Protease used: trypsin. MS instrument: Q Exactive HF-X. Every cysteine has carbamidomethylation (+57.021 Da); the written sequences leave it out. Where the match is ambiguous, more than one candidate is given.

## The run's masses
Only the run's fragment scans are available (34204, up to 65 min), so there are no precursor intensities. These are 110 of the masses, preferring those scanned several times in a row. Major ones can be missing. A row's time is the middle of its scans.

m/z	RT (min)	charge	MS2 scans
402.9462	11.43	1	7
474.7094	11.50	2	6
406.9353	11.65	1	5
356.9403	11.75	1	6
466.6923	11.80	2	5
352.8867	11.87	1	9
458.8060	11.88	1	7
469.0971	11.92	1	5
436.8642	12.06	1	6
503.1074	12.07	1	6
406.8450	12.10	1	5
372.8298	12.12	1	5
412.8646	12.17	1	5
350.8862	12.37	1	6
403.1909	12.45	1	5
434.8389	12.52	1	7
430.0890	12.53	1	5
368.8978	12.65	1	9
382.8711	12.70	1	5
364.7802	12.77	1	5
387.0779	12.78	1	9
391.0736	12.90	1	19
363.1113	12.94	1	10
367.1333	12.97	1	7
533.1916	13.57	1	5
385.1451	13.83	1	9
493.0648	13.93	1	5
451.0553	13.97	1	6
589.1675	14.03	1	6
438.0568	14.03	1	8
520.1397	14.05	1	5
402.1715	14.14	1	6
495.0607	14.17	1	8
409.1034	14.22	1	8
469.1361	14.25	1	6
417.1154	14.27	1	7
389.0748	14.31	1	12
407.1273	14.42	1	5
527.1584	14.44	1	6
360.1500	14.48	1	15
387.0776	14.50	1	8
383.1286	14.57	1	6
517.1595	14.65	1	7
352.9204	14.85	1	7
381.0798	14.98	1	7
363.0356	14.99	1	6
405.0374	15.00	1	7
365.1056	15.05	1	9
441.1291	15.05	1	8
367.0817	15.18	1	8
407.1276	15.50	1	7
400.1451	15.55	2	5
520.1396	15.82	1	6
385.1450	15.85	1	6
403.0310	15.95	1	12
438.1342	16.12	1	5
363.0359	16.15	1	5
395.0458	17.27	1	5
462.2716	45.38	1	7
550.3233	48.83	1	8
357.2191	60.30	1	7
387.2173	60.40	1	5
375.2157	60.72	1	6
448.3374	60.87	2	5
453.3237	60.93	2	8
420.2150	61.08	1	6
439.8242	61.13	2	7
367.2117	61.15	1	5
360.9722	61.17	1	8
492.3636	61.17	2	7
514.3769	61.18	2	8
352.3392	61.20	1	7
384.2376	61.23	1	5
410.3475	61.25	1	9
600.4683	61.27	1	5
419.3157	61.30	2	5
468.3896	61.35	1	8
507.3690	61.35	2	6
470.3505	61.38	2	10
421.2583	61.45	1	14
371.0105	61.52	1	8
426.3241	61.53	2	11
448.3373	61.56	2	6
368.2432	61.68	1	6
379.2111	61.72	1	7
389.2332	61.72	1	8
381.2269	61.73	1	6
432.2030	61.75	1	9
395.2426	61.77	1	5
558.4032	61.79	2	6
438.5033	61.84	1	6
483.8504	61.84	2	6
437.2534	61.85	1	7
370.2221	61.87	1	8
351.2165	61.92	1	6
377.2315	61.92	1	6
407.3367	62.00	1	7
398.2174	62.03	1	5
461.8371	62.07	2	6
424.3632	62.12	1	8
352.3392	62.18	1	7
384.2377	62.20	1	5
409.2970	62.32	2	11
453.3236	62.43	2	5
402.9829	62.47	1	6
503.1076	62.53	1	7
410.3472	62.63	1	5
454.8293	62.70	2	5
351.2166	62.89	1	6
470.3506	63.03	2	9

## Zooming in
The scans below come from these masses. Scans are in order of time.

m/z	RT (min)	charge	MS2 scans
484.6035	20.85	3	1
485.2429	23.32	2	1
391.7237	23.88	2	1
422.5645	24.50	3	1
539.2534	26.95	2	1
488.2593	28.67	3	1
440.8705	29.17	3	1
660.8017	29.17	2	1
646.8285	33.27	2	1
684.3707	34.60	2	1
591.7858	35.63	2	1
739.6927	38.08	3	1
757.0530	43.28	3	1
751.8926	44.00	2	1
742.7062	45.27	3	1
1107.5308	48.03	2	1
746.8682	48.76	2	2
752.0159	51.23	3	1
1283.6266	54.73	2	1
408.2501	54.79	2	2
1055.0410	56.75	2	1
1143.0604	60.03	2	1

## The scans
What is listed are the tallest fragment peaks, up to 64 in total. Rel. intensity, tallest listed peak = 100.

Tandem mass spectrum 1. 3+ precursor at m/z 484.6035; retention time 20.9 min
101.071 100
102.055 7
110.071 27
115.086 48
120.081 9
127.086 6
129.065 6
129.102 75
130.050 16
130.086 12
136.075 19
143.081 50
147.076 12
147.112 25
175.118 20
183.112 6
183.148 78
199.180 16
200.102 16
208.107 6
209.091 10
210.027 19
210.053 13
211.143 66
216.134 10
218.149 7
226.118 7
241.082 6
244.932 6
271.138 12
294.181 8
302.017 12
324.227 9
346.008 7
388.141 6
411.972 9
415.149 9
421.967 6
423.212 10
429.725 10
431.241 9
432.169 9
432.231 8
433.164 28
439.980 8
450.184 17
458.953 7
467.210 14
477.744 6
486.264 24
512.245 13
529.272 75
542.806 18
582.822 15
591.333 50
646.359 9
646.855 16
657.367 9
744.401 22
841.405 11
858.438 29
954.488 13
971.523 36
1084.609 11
Proposed sequence: AAQPLLNSKPNGNK
Posterior probability: 99%
Matched peaks:
101.071 100 Imm-Q
102.055 7 n/a
110.071 27 n/a
115.086 48 a2
120.081 9 n/a
127.086 6 n/a
129.065 6 n/a
129.102 75 y1-18
130.050 16 n/a
130.086 12 y1-17
136.075 19 n/a
143.081 50 b2
147.076 12 n/a
147.112 25 y1
175.118 20 n/a
183.112 6 n/a
183.148 78 int(PL-28)
199.180 16 n/a
200.102 16 int(AQ)
208.107 6 n/a
209.091 10 n/a
210.027 19 n/a
210.053 13 n/a
211.143 66 int(PL)
216.134 10 int(SK)
218.149 7 n/a
226.118 7 int(QP)
241.082 6 n/a
244.932 6 n/a
271.138 12 b3
294.181 8 n/a
302.017 12 n/a
324.227 9 int(PLL)
346.008 7 n/a
388.141 6 n/a
411.972 9 n/a
415.149 9 n/a
421.967 6 n/a
423.212 10 n/a
429.725 10 y8^2+
431.241 9 n/a
432.169 9 n/a
432.231 8 n/a
433.164 28 n/a
439.980 8 n/a
450.184 17 n/a
458.953 7 n/a
467.210 14 n/a
477.744 6 n/a
486.264 24 y9^2+
512.245 13 y5-17
529.272 75 y5
542.806 18 y10^2+
582.822 15 y11-17^2+
591.333 50 y11^2+
646.359 9 y12-18^2+
646.855 16 y12-17^2+
657.367 9 y6
744.401 22 y7
841.405 11 y8-17
858.438 29 y8
954.488 13 y9-17
971.523 36 y9
1084.609 11 y10

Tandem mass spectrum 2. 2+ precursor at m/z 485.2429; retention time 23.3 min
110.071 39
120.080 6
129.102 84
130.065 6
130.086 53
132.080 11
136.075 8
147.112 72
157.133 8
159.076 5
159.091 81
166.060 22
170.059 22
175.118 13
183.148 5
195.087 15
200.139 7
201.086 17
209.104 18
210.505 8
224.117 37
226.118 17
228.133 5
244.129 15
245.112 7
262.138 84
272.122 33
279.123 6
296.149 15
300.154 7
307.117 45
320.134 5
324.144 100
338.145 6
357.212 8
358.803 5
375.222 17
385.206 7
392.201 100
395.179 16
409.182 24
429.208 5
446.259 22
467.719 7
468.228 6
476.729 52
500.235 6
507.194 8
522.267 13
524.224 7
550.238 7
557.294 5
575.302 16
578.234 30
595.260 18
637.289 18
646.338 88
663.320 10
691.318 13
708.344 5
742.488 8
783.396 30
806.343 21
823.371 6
Proposed sequence: WHAEAIDK
Posterior probability: 99%
Matched peaks:
110.071 39 Imm-H
120.080 6 n/a
129.102 84 y1-18
130.065 6 n/a
130.086 53 y1-17
132.080 11 n/a
136.075 8 n/a
147.112 72 y1
157.133 8 n/a
159.076 5 n/a
159.091 81 Imm-W
166.060 22 n/a
170.059 22 n/a
175.118 13 n/a
183.148 5 n/a
195.087 15 n/a
200.139 7 n/a
201.086 17 int(AE)
209.104 18 int(HA)
210.505 8 n/a
224.117 37 n/a
226.118 17 n/a
228.133 5 n/a
244.129 15 y2-18
245.112 7 y2-17
262.138 84 y2
272.122 33 int(AEA)
279.123 6 n/a
296.149 15 a2
300.154 7 int(AID)
307.117 45 n/a
320.134 5 int(HAE-18)
324.144 100 b2
338.145 6 int(HAE)
357.212 8 y3-18
358.803 5 n/a
375.222 17 y3
385.206 7 int(AEAI)
392.201 100 y7^2+
395.179 16 b3
409.182 24 int(HAEA)
429.208 5 n/a
446.259 22 y4
467.719 7 n/a
468.228 6 n/a
476.729 52 p-17^2+
500.235 6 n/a
507.194 8 n/a
522.267 13 n/a
524.224 7 b4
550.238 7 n/a
557.294 5 y5-18
575.302 16 y5
578.234 30 n/a
595.260 18 b5
637.289 18 n/a
646.338 88 y6
663.320 10 n/a
691.318 13 n/a
708.344 5 b6
742.488 8 n/a
783.396 30 y7
806.343 21 n/a
823.371 6 b7

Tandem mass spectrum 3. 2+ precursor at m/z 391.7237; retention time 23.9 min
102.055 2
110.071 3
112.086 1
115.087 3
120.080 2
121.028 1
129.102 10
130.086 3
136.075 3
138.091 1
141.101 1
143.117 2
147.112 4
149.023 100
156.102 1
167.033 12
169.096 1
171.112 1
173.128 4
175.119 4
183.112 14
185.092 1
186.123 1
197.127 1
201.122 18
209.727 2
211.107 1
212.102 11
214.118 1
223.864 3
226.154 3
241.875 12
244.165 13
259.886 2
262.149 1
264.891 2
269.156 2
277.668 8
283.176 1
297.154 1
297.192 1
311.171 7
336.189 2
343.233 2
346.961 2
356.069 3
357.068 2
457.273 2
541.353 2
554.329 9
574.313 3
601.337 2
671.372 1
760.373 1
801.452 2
Proposed sequence: EVPNVPK
Posterior probability: 90%
Matched peaks:
102.055 2 a1
110.071 3 n/a
112.086 1 n/a
115.087 3 n/a
120.080 2 n/a
121.028 1 n/a
129.102 10 y1-18
130.086 3 y1-17
136.075 3 n/a
138.091 1 n/a
141.101 1 n/a
143.117 2 n/a
147.112 4 y1
149.023 100 n/a
156.102 1 n/a
167.033 12 n/a
169.096 1 n/a
171.112 1 n/a
173.128 4 n/a
175.119 4 n/a
183.112 14 n/a
185.092 1 n/a
186.123 1 n/a
197.127 1 n/a
201.122 18 a2
209.727 2 n/a
211.107 1 b2-18
212.102 11 n/a
214.118 1 n/a
223.864 3 n/a
226.154 3 y2-18
241.875 12 n/a
244.165 13 y2
259.886 2 n/a
262.149 1 n/a
264.891 2 n/a
269.156 2 y5-17^2+
277.668 8 y5^2+
283.176 1 n/a
297.154 1 n/a
297.192 1 n/a
311.171 7 int(VPN)
336.189 2 n/a
343.233 2 y3
346.961 2 n/a
356.069 3 n/a
357.068 2 n/a
457.273 2 y4
541.353 2 n/a
554.329 9 y5
574.313 3 n/a
601.337 2 n/a
671.372 1 n/a
760.373 1 n/a
801.452 2 n/a

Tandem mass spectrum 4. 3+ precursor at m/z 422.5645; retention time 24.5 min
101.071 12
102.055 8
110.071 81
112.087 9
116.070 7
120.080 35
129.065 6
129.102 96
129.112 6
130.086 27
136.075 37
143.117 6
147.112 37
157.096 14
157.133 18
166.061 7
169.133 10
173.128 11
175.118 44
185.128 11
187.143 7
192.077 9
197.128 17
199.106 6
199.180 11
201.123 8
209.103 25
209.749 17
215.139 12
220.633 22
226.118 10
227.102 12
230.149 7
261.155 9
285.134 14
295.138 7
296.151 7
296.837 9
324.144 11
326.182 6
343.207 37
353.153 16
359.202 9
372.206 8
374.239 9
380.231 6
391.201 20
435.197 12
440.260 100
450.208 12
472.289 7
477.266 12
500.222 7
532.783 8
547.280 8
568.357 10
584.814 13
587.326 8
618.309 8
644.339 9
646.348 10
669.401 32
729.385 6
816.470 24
Proposed sequence: PSQHFTKPPAR
Posterior probability: 99%
Matched peaks:
101.071 12 Imm-Q
102.055 8 n/a
110.071 81 Imm-H
112.087 9 Imm-R-17
116.070 7 n/a
120.080 35 Imm-F
129.065 6 n/a
129.102 96 n/a
129.112 6 Imm-R
130.086 27 n/a
136.075 37 n/a
143.117 6 n/a
147.112 37 n/a
157.096 14 a2
157.133 18 n/a
166.061 7 n/a
169.133 10 n/a
173.128 11 n/a
175.118 44 y1
185.128 11 n/a
187.143 7 n/a
192.077 9 n/a
197.128 17 n/a
199.106 6 n/a
199.180 11 n/a
201.123 8 n/a
209.103 25 n/a
209.749 17 n/a
215.139 12 n/a
220.633 22 y4^2+
226.118 10 n/a
227.102 12 n/a
230.149 7 int(TK)
261.155 9 n/a
285.134 14 int(HF)
295.138 7 b3-18
296.151 7 n/a
296.837 9 n/a
324.144 11 n/a
326.182 6 y3-17
343.207 37 y3
353.153 16 int(SQH)
359.202 9 n/a
372.206 8 n/a
374.239 9 n/a
380.231 6 n/a
391.201 20 n/a
435.197 12 n/a
440.260 100 y4
450.208 12 b4
472.289 7 n/a
477.266 12 y8^2+
500.222 7 int(SQHF)
532.783 8 y9-17^2+
547.280 8 n/a
568.357 10 y5
584.814 13 y10^2+
587.326 8 n/a
618.309 8 n/a
644.339 9 n/a
646.348 10 n/a
669.401 32 y6
729.385 6 n/a
816.470 24 y7

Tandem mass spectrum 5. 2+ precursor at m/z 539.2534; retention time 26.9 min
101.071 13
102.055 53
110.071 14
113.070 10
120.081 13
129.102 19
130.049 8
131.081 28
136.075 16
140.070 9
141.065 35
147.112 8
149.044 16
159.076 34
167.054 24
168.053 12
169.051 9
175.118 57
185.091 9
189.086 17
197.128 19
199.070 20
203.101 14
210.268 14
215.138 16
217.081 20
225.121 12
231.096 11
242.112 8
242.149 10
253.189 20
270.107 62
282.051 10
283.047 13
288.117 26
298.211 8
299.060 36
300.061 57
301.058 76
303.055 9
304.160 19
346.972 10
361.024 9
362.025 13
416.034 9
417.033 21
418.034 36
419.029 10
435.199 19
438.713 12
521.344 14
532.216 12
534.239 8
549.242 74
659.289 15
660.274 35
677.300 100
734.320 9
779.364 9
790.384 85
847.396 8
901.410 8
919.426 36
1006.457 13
Proposed sequence: ASELQNMER
Posterior probability: 99%
Matched peaks:
101.071 13 Imm-Q
102.055 53 Imm-E
110.071 14 n/a
113.070 10 n/a
120.081 13 n/a
129.102 19 n/a
130.049 8 n/a
131.081 28 a2
136.075 16 n/a
140.070 9 n/a
141.065 35 b2-18
147.112 8 n/a
149.044 16 n/a
159.076 34 b2
167.054 24 n/a
168.053 12 n/a
169.051 9 n/a
175.118 57 y1
185.091 9 n/a
189.086 17 int(SE-28)
197.128 19 n/a
199.070 20 int(SE-18)
203.101 14 n/a
210.268 14 n/a
215.138 16 n/a
217.081 20 int(SE)
225.121 12 n/a
231.096 11 n/a
242.112 8 n/a
242.149 10 int(LQ)
253.189 20 n/a
270.107 62 b3-18
282.051 10 n/a
283.047 13 n/a
288.117 26 b3
298.211 8 n/a
299.060 36 n/a
300.061 57 n/a
301.058 76 n/a
303.055 9 n/a
304.160 19 y2
346.972 10 n/a
361.024 9 n/a
362.025 13 n/a
416.034 9 n/a
417.033 21 n/a
418.034 36 n/a
419.029 10 n/a
435.199 19 y3
438.713 12 n/a
521.344 14 n/a
532.216 12 y4-17
534.239 8 n/a
549.242 74 y4
659.289 15 y5-18
660.274 35 y5-17
677.300 100 y5
734.320 9 n/a
779.364 9 n/a
790.384 85 y6
847.396 8 n/a
901.410 8 y7-18
919.426 36 y7
1006.457 13 y8

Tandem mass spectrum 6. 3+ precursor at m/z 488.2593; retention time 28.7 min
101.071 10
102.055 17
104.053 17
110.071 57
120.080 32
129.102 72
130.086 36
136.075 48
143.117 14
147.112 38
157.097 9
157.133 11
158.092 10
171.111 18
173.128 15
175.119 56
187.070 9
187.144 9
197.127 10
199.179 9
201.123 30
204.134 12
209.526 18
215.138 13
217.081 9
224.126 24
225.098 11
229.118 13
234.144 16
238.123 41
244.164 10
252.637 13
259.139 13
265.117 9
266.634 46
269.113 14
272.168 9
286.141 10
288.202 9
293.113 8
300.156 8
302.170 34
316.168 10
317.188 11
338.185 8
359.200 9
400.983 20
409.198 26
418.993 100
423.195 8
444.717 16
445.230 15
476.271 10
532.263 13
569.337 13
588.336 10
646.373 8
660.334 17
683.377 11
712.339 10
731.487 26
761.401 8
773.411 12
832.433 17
Proposed sequence: HSLHGVADAVELSK
Posterior probability: 99%
Matched peaks:
101.071 10 n/a
102.055 17 Imm-E
104.053 17 n/a
110.071 57 Imm-H
120.080 32 n/a
129.102 72 y1-18
130.086 36 y1-17
136.075 48 n/a
143.117 14 n/a
147.112 38 y1
157.097 9 n/a
157.133 11 n/a
158.092 10 n/a
171.111 18 n/a
173.128 15 n/a
175.119 56 n/a
187.070 9 n/a
187.144 9 n/a
197.127 10 n/a
199.179 9 n/a
201.123 30 n/a
204.134 12 n/a
209.526 18 n/a
215.138 13 n/a
217.081 9 n/a
224.126 24 n/a
225.098 11 b2
229.118 13 b4-18^2+
234.144 16 y2
238.123 41 b4^2+
244.164 10 n/a
252.637 13 n/a
259.139 13 n/a
265.117 9 n/a
266.634 46 b5^2+
269.113 14 n/a
272.168 9 n/a
286.141 10 int(VAD)
288.202 9 n/a
293.113 8 n/a
300.156 8 int(AVE)
302.170 34 n/a
316.168 10 b6^2+
317.188 11 n/a
338.185 8 b3
359.200 9 n/a
400.983 20 n/a
409.198 26 b8^2+
418.993 100 n/a
423.195 8 n/a
444.717 16 b9^2+
445.230 15 n/a
476.271 10 y4
532.263 13 b5
569.337 13 n/a
588.336 10 n/a
646.373 8 y6
660.334 17 n/a
683.377 11 n/a
712.339 10 n/a
731.487 26 n/a
761.401 8 y7
773.411 12 n/a
832.433 17 y8

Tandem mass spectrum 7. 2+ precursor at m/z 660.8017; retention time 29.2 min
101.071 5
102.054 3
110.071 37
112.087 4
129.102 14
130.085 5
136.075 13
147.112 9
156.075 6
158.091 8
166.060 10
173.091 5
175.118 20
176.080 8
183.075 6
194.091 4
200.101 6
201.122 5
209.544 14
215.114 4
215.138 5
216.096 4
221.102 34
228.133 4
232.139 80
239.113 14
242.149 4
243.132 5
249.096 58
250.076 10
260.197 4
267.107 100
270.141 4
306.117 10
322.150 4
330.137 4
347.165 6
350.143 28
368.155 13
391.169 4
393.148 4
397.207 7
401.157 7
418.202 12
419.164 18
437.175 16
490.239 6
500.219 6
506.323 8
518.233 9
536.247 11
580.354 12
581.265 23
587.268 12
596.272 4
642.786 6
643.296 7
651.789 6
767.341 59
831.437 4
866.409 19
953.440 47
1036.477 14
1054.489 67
Proposed sequence: EHTSVWYADGR
Posterior probability: 99%
Matched peaks:
101.071 5 n/a
102.054 3 a1
110.071 37 Imm-H
112.087 4 Imm-R-17
129.102 14 n/a
130.085 5 n/a
136.075 13 Imm-Y
147.112 9 n/a
156.075 6 n/a
158.091 8 y1-17
166.060 10 n/a
173.091 5 n/a
175.118 20 y1
176.080 8 n/a
183.075 6 n/a
194.091 4 n/a
200.101 6 n/a
201.122 5 n/a
209.544 14 n/a
215.114 4 y2-17
215.138 5 n/a
216.096 4 n/a
221.102 34 n/a
228.133 4 n/a
232.139 80 y2
239.113 14 a2
242.149 4 n/a
243.132 5 n/a
249.096 58 b2-18
250.076 10 n/a
260.197 4 n/a
267.107 100 b2
270.141 4 n/a
306.117 10 n/a
322.150 4 n/a
330.137 4 y3-17
347.165 6 y3
350.143 28 b3-18
368.155 13 b3
391.169 4 n/a
393.148 4 n/a
397.207 7 n/a
401.157 7 n/a
418.202 12 y4
419.164 18 n/a
437.175 16 b4-18
490.239 6 n/a
500.219 6 n/a
506.323 8 n/a
518.233 9 n/a
536.247 11 b5-18
580.354 12 n/a
581.265 23 y5
587.268 12 y10-18^2+
596.272 4 y10^2+
642.786 6 n/a
643.296 7 n/a
651.789 6 p-18^2+
767.341 59 y6
831.437 4 n/a
866.409 19 y7
953.440 47 y8
1036.477 14 y9-18
1054.489 67 y9

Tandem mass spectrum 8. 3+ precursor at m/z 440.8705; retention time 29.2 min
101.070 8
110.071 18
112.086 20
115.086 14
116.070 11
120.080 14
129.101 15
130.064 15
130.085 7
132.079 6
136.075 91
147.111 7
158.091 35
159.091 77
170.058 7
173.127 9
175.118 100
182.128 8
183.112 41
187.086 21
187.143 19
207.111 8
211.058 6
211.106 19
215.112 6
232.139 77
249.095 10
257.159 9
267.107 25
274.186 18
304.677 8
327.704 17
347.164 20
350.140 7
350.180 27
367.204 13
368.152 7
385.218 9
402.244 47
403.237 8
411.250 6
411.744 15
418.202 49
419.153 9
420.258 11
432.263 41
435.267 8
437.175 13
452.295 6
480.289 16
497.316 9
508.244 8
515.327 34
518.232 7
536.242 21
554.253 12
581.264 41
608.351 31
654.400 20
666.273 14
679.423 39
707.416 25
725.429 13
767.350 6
The same neutral mass as scan 7, in a different charge state and at about the same time. Shared peaks include that scan's b2, b3, y1, y2, y3, y4, y5 and y6.
Proposed sequence: EHTSVWYADGR
Posterior probability: 99%
Matched peaks:
101.070 8 n/a
110.071 18 Imm-H
112.086 20 Imm-R-17
115.086 14 n/a
116.070 11 n/a
120.080 14 n/a
129.101 15 n/a
130.064 15 n/a
130.085 7 n/a
132.079 6 n/a
136.075 91 Imm-Y
147.111 7 n/a
158.091 35 y1-17
159.091 77 Imm-W
170.058 7 n/a
173.127 9 n/a
175.118 100 y1
182.128 8 n/a
183.112 41 n/a
187.086 21 n/a
187.143 19 n/a
207.111 8 n/a
211.058 6 n/a
211.106 19 n/a
215.112 6 y2-17
232.139 77 y2
249.095 10 b2-18
257.159 9 n/a
267.107 25 b2
274.186 18 n/a
304.677 8 n/a
327.704 17 n/a
347.164 20 y3
350.140 7 b3-18
350.180 27 n/a
367.204 13 n/a
368.152 7 b3
385.218 9 n/a
402.244 47 n/a
403.237 8 n/a
411.250 6 n/a
411.744 15 n/a
418.202 49 y4
419.153 9 n/a
420.258 11 n/a
432.263 41 n/a
435.267 8 n/a
437.175 13 b4-18
452.295 6 n/a
480.289 16 n/a
497.316 9 n/a
508.244 8 n/a
515.327 34 n/a
518.232 7 n/a
536.242 21 b5-18
554.253 12 b5
581.264 41 y5
608.351 31 n/a
654.400 20 n/a
666.273 14 n/a
679.423 39 n/a
707.416 25 n/a
725.429 13 n/a
767.350 6 y6

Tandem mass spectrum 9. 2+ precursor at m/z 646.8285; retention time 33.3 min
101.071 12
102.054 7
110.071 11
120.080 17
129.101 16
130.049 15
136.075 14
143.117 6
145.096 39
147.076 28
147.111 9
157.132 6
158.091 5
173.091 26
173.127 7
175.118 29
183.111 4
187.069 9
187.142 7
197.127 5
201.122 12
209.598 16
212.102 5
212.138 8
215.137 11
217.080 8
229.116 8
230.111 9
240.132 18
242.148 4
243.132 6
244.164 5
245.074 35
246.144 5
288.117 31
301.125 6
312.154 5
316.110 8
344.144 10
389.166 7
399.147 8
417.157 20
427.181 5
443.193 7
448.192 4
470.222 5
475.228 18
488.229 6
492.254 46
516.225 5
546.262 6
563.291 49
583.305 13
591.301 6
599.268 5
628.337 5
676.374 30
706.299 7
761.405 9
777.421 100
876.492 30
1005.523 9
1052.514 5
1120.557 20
Proposed sequence: TADEVTIAPGYR
Posterior probability: 99%
Matched peaks:
101.071 12 n/a
102.054 7 Imm-E
110.071 11 n/a
120.080 17 n/a
129.101 16 n/a
130.049 15 n/a
136.075 14 Imm-Y
143.117 6 n/a
145.096 39 a2
147.076 28 n/a
147.111 9 n/a
157.132 6 n/a
158.091 5 y1-17
173.091 26 b2
173.127 7 int(VT-28)
175.118 29 y1
183.111 4 int(VT-18)
187.069 9 int(AD)
187.142 7 int(TI-28)
197.127 5 int(TI-18)
201.122 12 int(VT)
209.598 16 n/a
212.102 5 n/a
212.138 8 n/a
215.137 11 int(TI)
217.080 8 int(DE-28)
229.116 8 int(EV)
230.111 9 n/a
240.132 18 n/a
242.148 4 n/a
243.132 6 n/a
244.164 5 n/a
245.074 35 int(DE)
246.144 5 n/a
288.117 31 b3
301.125 6 n/a
312.154 5 n/a
316.110 8 int(ADE)
344.144 10 int(DEV)
389.166 7 a4
399.147 8 b4-18
417.157 20 b4
427.181 5 n/a
443.193 7 n/a
448.192 4 n/a
470.222 5 n/a
475.228 18 y4-17
488.229 6 a5
492.254 46 y4
516.225 5 b5
546.262 6 y5-17
563.291 49 y5
583.305 13 n/a
591.301 6 n/a
599.268 5 b6-18
628.337 5 n/a
676.374 30 y6
706.299 7 n/a
761.405 9 n/a
777.421 100 y7
876.492 30 y8
1005.523 9 y9
1052.514 5 n/a
1120.557 20 y10

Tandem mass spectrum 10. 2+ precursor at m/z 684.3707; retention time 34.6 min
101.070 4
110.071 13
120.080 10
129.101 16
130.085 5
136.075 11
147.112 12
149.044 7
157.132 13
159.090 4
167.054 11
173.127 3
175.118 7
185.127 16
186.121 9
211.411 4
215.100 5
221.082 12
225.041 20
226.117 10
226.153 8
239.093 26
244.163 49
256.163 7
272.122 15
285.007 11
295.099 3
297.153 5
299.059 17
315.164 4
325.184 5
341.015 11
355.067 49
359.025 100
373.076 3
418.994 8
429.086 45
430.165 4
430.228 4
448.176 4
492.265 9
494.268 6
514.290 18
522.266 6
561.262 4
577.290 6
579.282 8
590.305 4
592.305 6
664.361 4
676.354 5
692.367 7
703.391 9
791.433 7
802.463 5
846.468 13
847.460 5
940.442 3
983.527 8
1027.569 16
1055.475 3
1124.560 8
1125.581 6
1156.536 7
Proposed sequence: ALAEHGIVFGEPK
Posterior probability: 99%
Matched peaks:
101.070 4 n/a
110.071 13 Imm-H
120.080 10 Imm-F
129.101 16 y1-18
130.085 5 y1-17
136.075 11 n/a
147.112 12 y1
149.044 7 n/a
157.132 13 a2
159.090 4 n/a
167.054 11 n/a
173.127 3 n/a
175.118 7 n/a
185.127 16 b2
186.121 9 n/a
211.411 4 n/a
215.100 5 n/a
221.082 12 n/a
225.041 20 n/a
226.117 10 n/a
226.153 8 y2-18
239.093 26 n/a
244.163 49 y2
256.163 7 b3
272.122 15 n/a
285.007 11 n/a
295.099 3 n/a
297.153 5 n/a
299.059 17 n/a
315.164 4 n/a
325.184 5 n/a
341.015 11 n/a
355.067 49 n/a
359.025 100 n/a
373.076 3 n/a
418.994 8 n/a
429.086 45 n/a
430.165 4 n/a
430.228 4 y4
448.176 4 n/a
492.265 9 y9^2+
494.268 6 a5
514.290 18 n/a
522.266 6 b5
561.262 4 n/a
577.290 6 y5
579.282 8 b6
590.305 4 n/a
592.305 6 y11^2+
664.361 4 n/a
676.354 5 y6
692.367 7 b7
703.391 9 n/a
791.433 7 b8
802.463 5 n/a
846.468 13 y8
847.460 5 n/a
940.442 3 n/a
983.527 8 y9
1027.569 16 n/a
1055.475 3 n/a
1124.560 8 b11
1125.581 6 n/a
1156.536 7 n/a

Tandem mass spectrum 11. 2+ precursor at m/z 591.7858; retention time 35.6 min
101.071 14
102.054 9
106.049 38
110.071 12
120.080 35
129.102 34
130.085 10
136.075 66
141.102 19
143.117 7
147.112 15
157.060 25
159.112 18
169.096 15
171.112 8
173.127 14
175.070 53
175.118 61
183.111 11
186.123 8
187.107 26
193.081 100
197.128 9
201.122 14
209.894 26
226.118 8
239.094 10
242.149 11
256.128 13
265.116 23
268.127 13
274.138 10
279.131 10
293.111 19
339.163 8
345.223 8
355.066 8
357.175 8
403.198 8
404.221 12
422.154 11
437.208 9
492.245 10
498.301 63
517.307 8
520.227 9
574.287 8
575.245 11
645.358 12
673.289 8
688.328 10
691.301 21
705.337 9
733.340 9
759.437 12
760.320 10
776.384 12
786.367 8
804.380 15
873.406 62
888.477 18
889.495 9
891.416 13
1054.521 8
Proposed sequence: APSTYGGGLSVSS
Posterior probability: 99%
Matched peaks:
101.071 14 n/a
102.054 9 n/a
106.049 38 y1
110.071 12 n/a
120.080 35 n/a
129.102 34 n/a
130.085 10 n/a
136.075 66 Imm-Y
141.102 19 a2
143.117 7 n/a
147.112 15 n/a
157.060 25 n/a
159.112 18 n/a
169.096 15 b2
171.112 8 n/a
173.127 14 n/a
175.070 53 y2-18
175.118 61 n/a
183.111 11 n/a
186.123 8 n/a
187.107 26 n/a
193.081 100 y2
197.128 9 n/a
201.122 14 n/a
209.894 26 n/a
226.118 8 n/a
239.094 10 n/a
242.149 11 n/a
256.128 13 b3
265.116 23 n/a
268.127 13 n/a
274.138 10 y3-18
279.131 10 n/a
293.111 19 n/a
339.163 8 b4-18
345.223 8 n/a
355.066 8 n/a
357.175 8 b4
403.198 8 n/a
404.221 12 n/a
422.154 11 n/a
437.208 9 n/a
492.245 10 n/a
498.301 63 n/a
517.307 8 n/a
520.227 9 n/a
574.287 8 n/a
575.245 11 n/a
645.358 12 n/a
673.289 8 b8-18
688.328 10 n/a
691.301 21 b8
705.337 9 n/a
733.340 9 n/a
759.437 12 n/a
760.320 10 n/a
776.384 12 a9
786.367 8 b9-18
804.380 15 b9
873.406 62 b10-18
888.477 18 n/a
889.495 9 n/a
891.416 13 b10
1054.521 8 n/a

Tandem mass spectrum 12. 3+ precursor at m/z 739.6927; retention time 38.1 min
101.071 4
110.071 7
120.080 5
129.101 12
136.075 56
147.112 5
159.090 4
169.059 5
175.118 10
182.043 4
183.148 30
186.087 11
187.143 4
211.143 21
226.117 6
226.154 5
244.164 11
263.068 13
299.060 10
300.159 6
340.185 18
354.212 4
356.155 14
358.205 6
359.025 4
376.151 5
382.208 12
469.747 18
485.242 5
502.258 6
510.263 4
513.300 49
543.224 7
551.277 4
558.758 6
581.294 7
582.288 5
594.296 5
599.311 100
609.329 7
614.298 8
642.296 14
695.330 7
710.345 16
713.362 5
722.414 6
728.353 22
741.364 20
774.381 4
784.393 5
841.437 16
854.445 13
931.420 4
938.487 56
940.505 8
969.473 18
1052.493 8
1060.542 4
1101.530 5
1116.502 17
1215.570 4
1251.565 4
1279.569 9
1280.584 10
Proposed sequence: GQYGHVVIDM[Oxidation]YPLEPGSNPK
Posterior probability: 99%
Matched peaks:
101.071 4 Imm-Q
110.071 7 Imm-H
120.080 5 n/a
129.101 12 y1-18
136.075 56 Imm-Y
147.112 5 y1
159.090 4 n/a
169.059 5 b2-17
175.118 10 n/a
182.043 4 n/a
183.148 30 int(PL-28)
186.087 11 b2
187.143 4 n/a
211.143 21 int(PL)
226.117 6 n/a
226.154 5 y2-18
244.164 11 y2
263.068 13 int(DM[Oxidation])
299.060 10 n/a
300.159 6 y6^2+
340.185 18 int(PLE)
354.212 4 n/a
356.155 14 int(PGSN)
358.205 6 y3
359.025 4 n/a
376.151 5 int(IDM[Oxidation])
382.208 12 n/a
469.747 18 y9^2+
485.242 5 b9^2+
502.258 6 y5
510.263 4 n/a
513.300 49 n/a
543.224 7 b5
551.277 4 y10^2+
558.758 6 b10^2+
581.294 7 y6-18
582.288 5 y6-17
594.296 5 n/a
599.311 100 y6
609.329 7 n/a
614.298 8 a6
642.296 14 b6
695.330 7 n/a
710.345 16 y7-18
713.362 5 n/a
722.414 6 n/a
728.353 22 y7
741.364 20 b7
774.381 4 n/a
784.393 5 n/a
841.437 16 y8
854.445 13 b8
931.420 4 n/a
938.487 56 y9
940.505 8 n/a
969.473 18 b9
1052.493 8 n/a
1060.542 4 n/a
1101.530 5 n/a
1116.502 17 b10
1215.570 4 b11-64
1251.565 4 n/a
1279.569 9 b11
1280.584 10 b11 iso1

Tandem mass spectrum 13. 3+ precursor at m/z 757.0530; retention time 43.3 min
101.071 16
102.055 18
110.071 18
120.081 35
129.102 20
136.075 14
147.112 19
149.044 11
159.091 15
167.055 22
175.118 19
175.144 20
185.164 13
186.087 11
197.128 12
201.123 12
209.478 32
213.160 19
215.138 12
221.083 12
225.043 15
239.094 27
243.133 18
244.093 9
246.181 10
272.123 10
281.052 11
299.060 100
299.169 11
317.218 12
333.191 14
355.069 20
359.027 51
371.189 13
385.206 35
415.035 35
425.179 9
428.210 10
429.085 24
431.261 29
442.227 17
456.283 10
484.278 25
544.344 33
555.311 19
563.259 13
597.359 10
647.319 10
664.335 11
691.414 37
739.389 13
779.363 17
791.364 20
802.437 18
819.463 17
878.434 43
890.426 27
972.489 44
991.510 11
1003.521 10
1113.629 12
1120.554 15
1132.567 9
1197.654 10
Proposed sequence: none found

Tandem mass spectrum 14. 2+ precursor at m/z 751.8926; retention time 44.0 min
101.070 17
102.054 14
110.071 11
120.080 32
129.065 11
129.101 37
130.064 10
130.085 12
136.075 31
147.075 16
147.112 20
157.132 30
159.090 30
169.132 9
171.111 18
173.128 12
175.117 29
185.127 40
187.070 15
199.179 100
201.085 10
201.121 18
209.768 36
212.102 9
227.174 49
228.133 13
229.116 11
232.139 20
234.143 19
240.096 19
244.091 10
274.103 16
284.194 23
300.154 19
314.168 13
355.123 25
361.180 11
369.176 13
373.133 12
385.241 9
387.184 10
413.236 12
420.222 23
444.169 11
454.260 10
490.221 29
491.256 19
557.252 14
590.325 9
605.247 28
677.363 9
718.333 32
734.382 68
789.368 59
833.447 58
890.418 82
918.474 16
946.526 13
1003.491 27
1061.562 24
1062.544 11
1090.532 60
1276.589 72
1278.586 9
Proposed sequence: LLGESLTALDEEGR
Posterior probability: 90%
Matched peaks:
101.070 17 n/a
102.054 14 Imm-E
110.071 11 n/a
120.080 32 n/a
129.065 11 n/a
129.101 37 n/a
130.064 10 n/a
130.085 12 n/a
136.075 31 n/a
147.075 16 n/a
147.112 20 n/a
157.132 30 int(AL-28)
159.090 30 n/a
169.132 9 n/a
171.111 18 int(LG)
173.128 12 int(SL-28)
175.117 29 y1
185.127 40 int(AL)
187.070 15 int(GE)
199.179 100 a2
201.085 10 n/a
201.121 18 int(SL)
209.768 36 n/a
212.102 9 n/a
227.174 49 b2
228.133 13 n/a
229.116 11 int(LD)
232.139 20 y2
234.143 19 n/a
240.096 19 n/a
244.091 10 n/a
274.103 16 int(GES)
284.194 23 b3
300.154 19 int(LGE)
314.168 13 n/a
355.123 25 n/a
361.180 11 y3
369.176 13 n/a
373.133 12 n/a
385.241 9 a4
387.184 10 int(LGES)
413.236 12 b4
420.222 23 n/a
444.169 11 n/a
454.260 10 n/a
490.221 29 y4
491.256 19 n/a
557.252 14 n/a
590.325 9 n/a
605.247 28 y5
677.363 9 n/a
718.333 32 y6
734.382 68 n/a
789.368 59 y7
833.447 58 n/a
890.418 82 y8
918.474 16 n/a
946.526 13 n/a
1003.491 27 y9
1061.562 24 n/a
1062.544 11 n/a
1090.532 60 y10
1276.589 72 y12
1278.586 9 n/a

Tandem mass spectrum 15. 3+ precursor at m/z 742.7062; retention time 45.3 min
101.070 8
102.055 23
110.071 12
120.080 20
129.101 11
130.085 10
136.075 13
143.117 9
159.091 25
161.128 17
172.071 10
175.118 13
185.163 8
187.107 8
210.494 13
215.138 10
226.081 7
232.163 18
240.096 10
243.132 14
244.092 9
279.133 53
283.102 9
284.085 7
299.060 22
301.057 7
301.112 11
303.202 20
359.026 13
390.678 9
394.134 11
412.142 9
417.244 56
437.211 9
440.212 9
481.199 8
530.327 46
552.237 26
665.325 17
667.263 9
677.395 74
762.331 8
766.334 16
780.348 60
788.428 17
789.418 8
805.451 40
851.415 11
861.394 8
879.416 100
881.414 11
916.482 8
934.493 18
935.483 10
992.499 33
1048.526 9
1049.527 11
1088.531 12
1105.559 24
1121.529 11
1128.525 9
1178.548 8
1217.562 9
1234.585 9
Proposed sequence: no confident match

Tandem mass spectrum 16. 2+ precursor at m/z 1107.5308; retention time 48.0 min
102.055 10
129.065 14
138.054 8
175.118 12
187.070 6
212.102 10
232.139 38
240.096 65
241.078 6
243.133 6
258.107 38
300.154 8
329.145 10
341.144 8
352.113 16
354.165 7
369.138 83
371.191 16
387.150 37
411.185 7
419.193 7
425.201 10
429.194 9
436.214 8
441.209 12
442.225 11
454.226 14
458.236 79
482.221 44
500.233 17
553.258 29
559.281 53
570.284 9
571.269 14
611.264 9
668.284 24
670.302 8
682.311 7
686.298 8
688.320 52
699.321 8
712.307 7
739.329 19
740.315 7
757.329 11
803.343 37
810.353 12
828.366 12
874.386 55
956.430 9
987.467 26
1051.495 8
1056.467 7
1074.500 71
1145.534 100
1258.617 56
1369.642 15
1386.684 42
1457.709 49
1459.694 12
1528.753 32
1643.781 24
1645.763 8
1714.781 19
Proposed sequence: EQELADAAQLASLADETPEGR
Posterior probability: 99%
Matched peaks:
102.055 10 a1
129.065 14 n/a
138.054 8 n/a
175.118 12 y1
187.070 6 int(AD)
212.102 10 n/a
232.139 38 y2
240.096 65 b2-18
241.078 6 b2-17
243.133 6 int(EL)
258.107 38 b2
300.154 8 int(LAD)
329.145 10 int(ADAA)
341.144 8 n/a
352.113 16 n/a
354.165 7 n/a
369.138 83 b3-18
371.191 16 int(QEL)
387.150 37 b3
411.185 7 n/a
419.193 7 n/a
425.201 10 n/a
429.194 9 int(ELAD)
436.214 8 n/a
441.209 12 y4-17
442.225 11 int(QELA)
454.226 14 n/a
458.236 79 y4
482.221 44 b4-18
500.233 17 b4
553.258 29 b5-18
559.281 53 y5
570.284 9 n/a
571.269 14 b5
611.264 9 n/a
668.284 24 b6-18
670.302 8 y6-18
682.311 7 n/a
686.298 8 b6
688.320 52 y6
699.321 8 n/a
712.307 7 n/a
739.329 19 b7-18
740.315 7 b7-17
757.329 11 b7
803.343 37 y7
810.353 12 b8-18
828.366 12 b8
874.386 55 y8
956.430 9 b9
987.467 26 y9
1051.495 8 b10-18
1056.467 7 n/a
1074.500 71 y10
1145.534 100 y11
1258.617 56 y12
1369.642 15 y13-17
1386.684 42 y13
1457.709 49 y14
1459.694 12 n/a
1528.753 32 y15
1643.781 24 y16
1645.763 8 n/a
1714.781 19 n/a

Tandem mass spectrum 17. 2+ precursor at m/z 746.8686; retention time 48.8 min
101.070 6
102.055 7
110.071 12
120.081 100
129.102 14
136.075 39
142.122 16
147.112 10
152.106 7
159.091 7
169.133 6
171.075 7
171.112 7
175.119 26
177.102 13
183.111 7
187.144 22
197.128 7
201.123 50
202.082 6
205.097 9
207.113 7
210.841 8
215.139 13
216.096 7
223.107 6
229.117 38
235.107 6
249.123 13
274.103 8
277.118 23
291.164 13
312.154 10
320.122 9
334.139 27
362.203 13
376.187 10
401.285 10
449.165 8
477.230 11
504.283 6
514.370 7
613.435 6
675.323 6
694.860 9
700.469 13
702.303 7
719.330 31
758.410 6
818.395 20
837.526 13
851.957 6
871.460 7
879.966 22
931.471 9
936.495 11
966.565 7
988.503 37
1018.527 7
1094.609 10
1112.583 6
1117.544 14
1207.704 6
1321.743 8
Proposed sequence: DLFEGLVNQDASGK
Posterior probability: 99%
Matched peaks:
101.070 6 Imm-Q
102.055 7 Imm-E
110.071 12 n/a
120.081 100 Imm-F
129.102 14 y1-18
136.075 39 n/a
142.122 16 n/a
147.112 10 y1
152.106 7 n/a
159.091 7 n/a
169.133 6 n/a
171.075 7 n/a
171.112 7 int(GL)
175.119 26 n/a
177.102 13 n/a
183.111 7 n/a
187.144 22 n/a
197.128 7 n/a
201.123 50 a2
202.082 6 n/a
205.097 9 n/a
207.113 7 n/a
210.841 8 n/a
215.139 13 n/a
216.096 7 int(ASG)
223.107 6 n/a
229.117 38 b2
235.107 6 n/a
249.123 13 int(FE-28)
274.103 8 int(DAS)
277.118 23 int(FE)
291.164 13 y3
312.154 10 n/a
320.122 9 n/a
334.139 27 int(FEG)
362.203 13 y4
376.187 10 b3
401.285 10 n/a
449.165 8 n/a
477.230 11 y5
504.283 6 n/a
514.370 7 n/a
613.435 6 n/a
675.323 6 b6
694.860 9 n/a
700.469 13 n/a
702.303 7 y7-17
719.330 31 y7
758.410 6 n/a
818.395 20 y8
837.526 13 n/a
851.957 6 n/a
871.460 7 n/a
879.966 22 n/a
931.471 9 y9
936.495 11 n/a
966.565 7 n/a
988.503 37 y10
1018.527 7 n/a
1094.609 10 n/a
1112.583 6 n/a
1117.544 14 y11
1207.704 6 n/a
1321.743 8 n/a

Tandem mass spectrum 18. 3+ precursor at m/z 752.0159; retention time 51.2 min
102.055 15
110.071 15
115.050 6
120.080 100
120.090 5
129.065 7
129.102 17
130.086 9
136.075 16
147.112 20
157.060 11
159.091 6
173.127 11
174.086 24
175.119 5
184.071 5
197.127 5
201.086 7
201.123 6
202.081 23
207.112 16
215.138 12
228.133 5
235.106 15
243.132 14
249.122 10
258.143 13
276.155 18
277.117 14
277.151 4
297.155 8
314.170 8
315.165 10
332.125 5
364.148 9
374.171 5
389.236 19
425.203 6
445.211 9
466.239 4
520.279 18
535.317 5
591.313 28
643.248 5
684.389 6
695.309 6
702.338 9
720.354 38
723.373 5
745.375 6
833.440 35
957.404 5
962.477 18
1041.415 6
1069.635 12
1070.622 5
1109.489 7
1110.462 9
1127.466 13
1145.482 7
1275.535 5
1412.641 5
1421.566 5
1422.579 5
Proposed sequence: NSIENHFDTSFELEAMLEK
Posterior probability: 99%
Matched peaks:
102.055 15 Imm-E
110.071 15 Imm-H
115.050 6 n/a
120.080 100 Imm-F
120.090 5 n/a
129.065 7 n/a
129.102 17 y1-18
130.086 9 y1-17
136.075 16 n/a
147.112 20 y1
157.060 11 n/a
159.091 6 n/a
173.127 11 int(SI-28)
174.086 24 a2
175.119 5 n/a
184.071 5 b2-18
197.127 5 n/a
201.086 7 int(EA)
201.123 6 int(SI)
202.081 23 b2
207.112 16 int(SF-28)
215.138 12 int(IE-28)
228.133 5 n/a
235.106 15 int(SF)
243.132 14 int(IE)
249.122 10 int(FE-28)
258.143 13 y2-18
276.155 18 y2
277.117 14 int(FE)
277.151 4 n/a
297.155 8 b3-18
314.170 8 int(LEA)
315.165 10 b3
332.125 5 int(EAM)
364.148 9 int(FDT)
374.171 5 int(MLE)
389.236 19 y3
425.203 6 n/a
445.211 9 int(LEAM)
466.239 4 n/a
520.279 18 y4
535.317 5 n/a
591.313 28 y5
643.248 5 n/a
684.389 6 n/a
695.309 6 b6
702.338 9 y6-18
720.354 38 y6
723.373 5 n/a
745.375 6 n/a
833.440 35 y7
957.404 5 b8
962.477 18 y8
1041.415 6 b9-17
1069.635 12 n/a
1070.622 5 n/a
1109.489 7 n/a
1110.462 9 n/a
1127.466 13 b10-18
1145.482 7 b10
1275.535 5 b11-17
1412.641 5 y12
1421.566 5 n/a
1422.579 5 n/a

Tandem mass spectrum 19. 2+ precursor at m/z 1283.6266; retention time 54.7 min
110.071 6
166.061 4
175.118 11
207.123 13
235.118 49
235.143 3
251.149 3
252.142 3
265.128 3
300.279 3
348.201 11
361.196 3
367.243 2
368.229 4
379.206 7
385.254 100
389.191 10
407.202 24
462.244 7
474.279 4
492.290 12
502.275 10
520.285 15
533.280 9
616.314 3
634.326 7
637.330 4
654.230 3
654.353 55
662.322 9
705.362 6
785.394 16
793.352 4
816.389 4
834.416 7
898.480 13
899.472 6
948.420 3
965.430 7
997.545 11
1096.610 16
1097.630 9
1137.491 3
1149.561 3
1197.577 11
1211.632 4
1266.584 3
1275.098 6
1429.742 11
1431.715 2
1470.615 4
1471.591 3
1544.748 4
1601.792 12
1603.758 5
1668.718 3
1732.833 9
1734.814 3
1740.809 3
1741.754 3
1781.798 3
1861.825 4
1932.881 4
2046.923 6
Proposed sequence: ATPHINAEMGDFADVVLMPGDPLR
Posterior probability: 99%
Matched peaks:
110.071 6 Imm-H
166.061 4 n/a
175.118 11 y1
207.123 13 int(PH-28)
235.118 49 int(PH)
235.143 3 n/a
251.149 3 int(HI)
252.142 3 n/a
265.128 3 n/a
300.279 3 n/a
348.201 11 int(PHI)
361.196 3 n/a
367.243 2 y3-18
368.229 4 y3-17
379.206 7 a4
385.254 100 y3
389.191 10 b4-18
407.202 24 b4
462.244 7 int(PHIN)
474.279 4 n/a
492.290 12 a5
502.275 10 b5-18
520.285 15 b5
533.280 9 int(PHINA)
616.314 3 b6-18
634.326 7 b6
637.330 4 y6-17
654.230 3 n/a
654.353 55 y6
662.322 9 int(PHINAE)
705.362 6 b7
785.394 16 y7
793.352 4 n/a
816.389 4 b8-18
834.416 7 n/a
898.480 13 y8
899.472 6 n/a
948.420 3 b9-17
965.430 7 n/a
997.545 11 y9
1096.610 16 y10
1097.630 9 n/a
1137.491 3 b11
1149.561 3 n/a
1197.577 11 y22^2+
1211.632 4 y11
1266.584 3 n/a
1275.098 6 p-17^2+
1429.742 11 y13
1431.715 2 n/a
1470.615 4 b14
1471.591 3 n/a
1544.748 4 n/a
1601.792 12 y15
1603.758 5 n/a
1668.718 3 n/a
1732.833 9 y16
1734.814 3 n/a
1740.809 3 n/a
1741.754 3 n/a
1781.798 3 n/a
1861.825 4 n/a
1932.881 4 n/a
2046.923 6 n/a

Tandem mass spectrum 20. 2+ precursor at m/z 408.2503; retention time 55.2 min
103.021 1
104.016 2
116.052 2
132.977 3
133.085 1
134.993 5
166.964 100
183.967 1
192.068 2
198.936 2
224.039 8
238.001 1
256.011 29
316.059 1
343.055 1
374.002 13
Proposed sequence: no confident match

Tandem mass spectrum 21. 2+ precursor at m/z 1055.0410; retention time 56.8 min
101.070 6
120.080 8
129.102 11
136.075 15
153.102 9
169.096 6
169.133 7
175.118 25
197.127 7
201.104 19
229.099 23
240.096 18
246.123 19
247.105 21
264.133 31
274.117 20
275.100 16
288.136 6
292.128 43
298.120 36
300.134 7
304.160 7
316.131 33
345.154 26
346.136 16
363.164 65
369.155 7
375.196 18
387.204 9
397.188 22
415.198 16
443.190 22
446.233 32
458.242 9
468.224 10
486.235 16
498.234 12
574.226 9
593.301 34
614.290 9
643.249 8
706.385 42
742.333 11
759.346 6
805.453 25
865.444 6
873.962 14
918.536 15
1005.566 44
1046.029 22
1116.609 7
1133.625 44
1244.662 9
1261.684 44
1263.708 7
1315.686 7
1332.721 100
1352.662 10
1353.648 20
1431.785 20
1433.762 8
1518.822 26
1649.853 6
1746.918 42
Proposed sequence: QYAPMSVAQQSLVLFAAER
Posterior probability: 99%
Matched peaks:
101.070 6 a1
120.080 8 Imm-F
129.102 11 n/a
136.075 15 Imm-Y
153.102 9 n/a
169.096 6 int(AP)
169.133 7 n/a
175.118 25 y1
197.127 7 n/a
201.104 19 int(PM-28)
229.099 23 int(PM)
240.096 18 n/a
246.123 19 n/a
247.105 21 n/a
264.133 31 a2
274.117 20 b2-18
275.100 16 b2-17
288.136 6 n/a
292.128 43 b2
298.120 36 int(PMS-18)
300.134 7 int(APM)
304.160 7 y2
316.131 33 int(PMS)
345.154 26 b3-18
346.136 16 b3-17
363.164 65 b3
369.155 7 n/a
375.196 18 y3
387.204 9 n/a
397.188 22 n/a
415.198 16 int(PMSV)
443.190 22 b4-17
446.233 32 y4
458.242 9 n/a
468.224 10 n/a
486.235 16 int(PMSVA)
498.234 12 n/a
574.226 9 b5-17
593.301 34 y5
614.290 9 int(PMSVAQ)
643.249 8 n/a
706.385 42 y6
742.333 11 n/a
759.346 6 b7-18
805.453 25 y7
865.444 6 y16-17^2+
873.962 14 y16^2+
918.536 15 y8
1005.566 44 y9
1046.029 22 p-18^2+
1116.609 7 y10-17
1133.625 44 y10
1244.662 9 y11-17
1261.684 44 y11
1263.708 7 n/a
1315.686 7 y12-17
1332.721 100 y12
1352.662 10 n/a
1353.648 20 n/a
1431.785 20 y13
1433.762 8 n/a
1518.822 26 y14
1649.853 6 y15
1746.918 42 y16

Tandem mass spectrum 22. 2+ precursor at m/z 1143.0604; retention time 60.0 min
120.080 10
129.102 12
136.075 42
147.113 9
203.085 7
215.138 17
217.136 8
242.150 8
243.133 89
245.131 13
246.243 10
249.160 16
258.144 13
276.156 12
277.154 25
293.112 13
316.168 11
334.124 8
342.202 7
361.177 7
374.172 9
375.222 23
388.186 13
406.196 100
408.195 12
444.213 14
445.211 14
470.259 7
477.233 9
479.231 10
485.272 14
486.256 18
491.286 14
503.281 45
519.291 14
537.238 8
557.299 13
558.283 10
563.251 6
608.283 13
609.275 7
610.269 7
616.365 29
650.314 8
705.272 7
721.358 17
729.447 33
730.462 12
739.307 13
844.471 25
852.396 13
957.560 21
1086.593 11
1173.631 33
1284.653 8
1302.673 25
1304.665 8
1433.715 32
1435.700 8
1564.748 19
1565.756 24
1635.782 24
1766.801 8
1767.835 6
Proposed sequence: LEYLMAMMESEIDLLQVEK
Posterior probability: 99%
Matched peaks:
120.080 10 n/a
129.102 12 y1-18
136.075 42 Imm-Y
147.113 9 y1
203.085 7 int(MA)
215.138 17 a2
217.136 8 int(LM-28)
242.150 8 int(LQ)
243.133 89 b2
245.131 13 int(LM)
246.243 10 n/a
249.160 16 int(YL-28)
258.144 13 y2-18
276.156 12 y2
277.154 25 int(YL)
293.112 13 int(EY)
316.168 11 int(LMA)
334.124 8 int(MAM)
342.202 7 int(IDL)
361.177 7 n/a
374.172 9 n/a
375.222 23 y3
388.186 13 b3-18
406.196 100 b3
408.195 12 int(YLM)
444.213 14 n/a
445.211 14 n/a
470.259 7 int(DLLQ)
477.233 9 n/a
479.231 10 int(YLMA)
485.272 14 y4-18
486.256 18 y4-17
491.286 14 n/a
503.281 45 y4
519.291 14 n/a
537.238 8 int(EYLM)
557.299 13 n/a
558.283 10 n/a
563.251 6 n/a
608.283 13 n/a
609.275 7 n/a
610.269 7 n/a
616.365 29 y5
650.314 8 b5
705.272 7 n/a
721.358 17 b6
729.447 33 y6
730.462 12 n/a
739.307 13 n/a
844.471 25 y7
852.396 13 b7
957.560 21 y8
1086.593 11 y9
1173.631 33 y10
1284.653 8 y11-18
1302.673 25 y11
1304.665 8 n/a
1433.715 32 y12
1435.700 8 n/a
1564.748 19 y13
1565.756 24 y13 iso1
1635.782 24 y14
1766.801 8 n/a
1767.835 6 n/a

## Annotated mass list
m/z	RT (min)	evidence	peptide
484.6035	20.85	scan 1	AAQPLLNSKPNGNK
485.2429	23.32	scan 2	WHAEAIDK
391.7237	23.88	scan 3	EVPNVPK
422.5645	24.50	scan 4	PSQHFTKPPAR
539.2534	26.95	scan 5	ASELQNMER
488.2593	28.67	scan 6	HSLHGVADAVELSK
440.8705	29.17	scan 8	EHTSVWYADGR
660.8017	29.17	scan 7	EHTSVWYADGR
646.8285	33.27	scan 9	TADEVTIAPGYR
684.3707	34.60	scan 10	ALAEHGIVFGEPK
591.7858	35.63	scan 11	APSTYGGGLSVSS
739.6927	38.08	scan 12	GQYGHVVIDM[Oxidation]YPLEPGSNPK
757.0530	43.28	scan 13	unlabelled
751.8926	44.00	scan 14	LLGESLTALDEEGR
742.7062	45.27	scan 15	unlabelled
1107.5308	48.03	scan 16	EQELADAAQLASLADETPEGR
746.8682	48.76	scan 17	DLFEGLVNQDASGK
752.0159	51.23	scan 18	NSIENHFDTSFELEAMLEK
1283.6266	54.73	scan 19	ATPHINAEMGDFADVVLMPGDPLR
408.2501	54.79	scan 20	unlabelled
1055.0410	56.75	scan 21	QYAPMSVAQQSLVLFAAER
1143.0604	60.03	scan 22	LEYLMAMMESEIDLLQVEK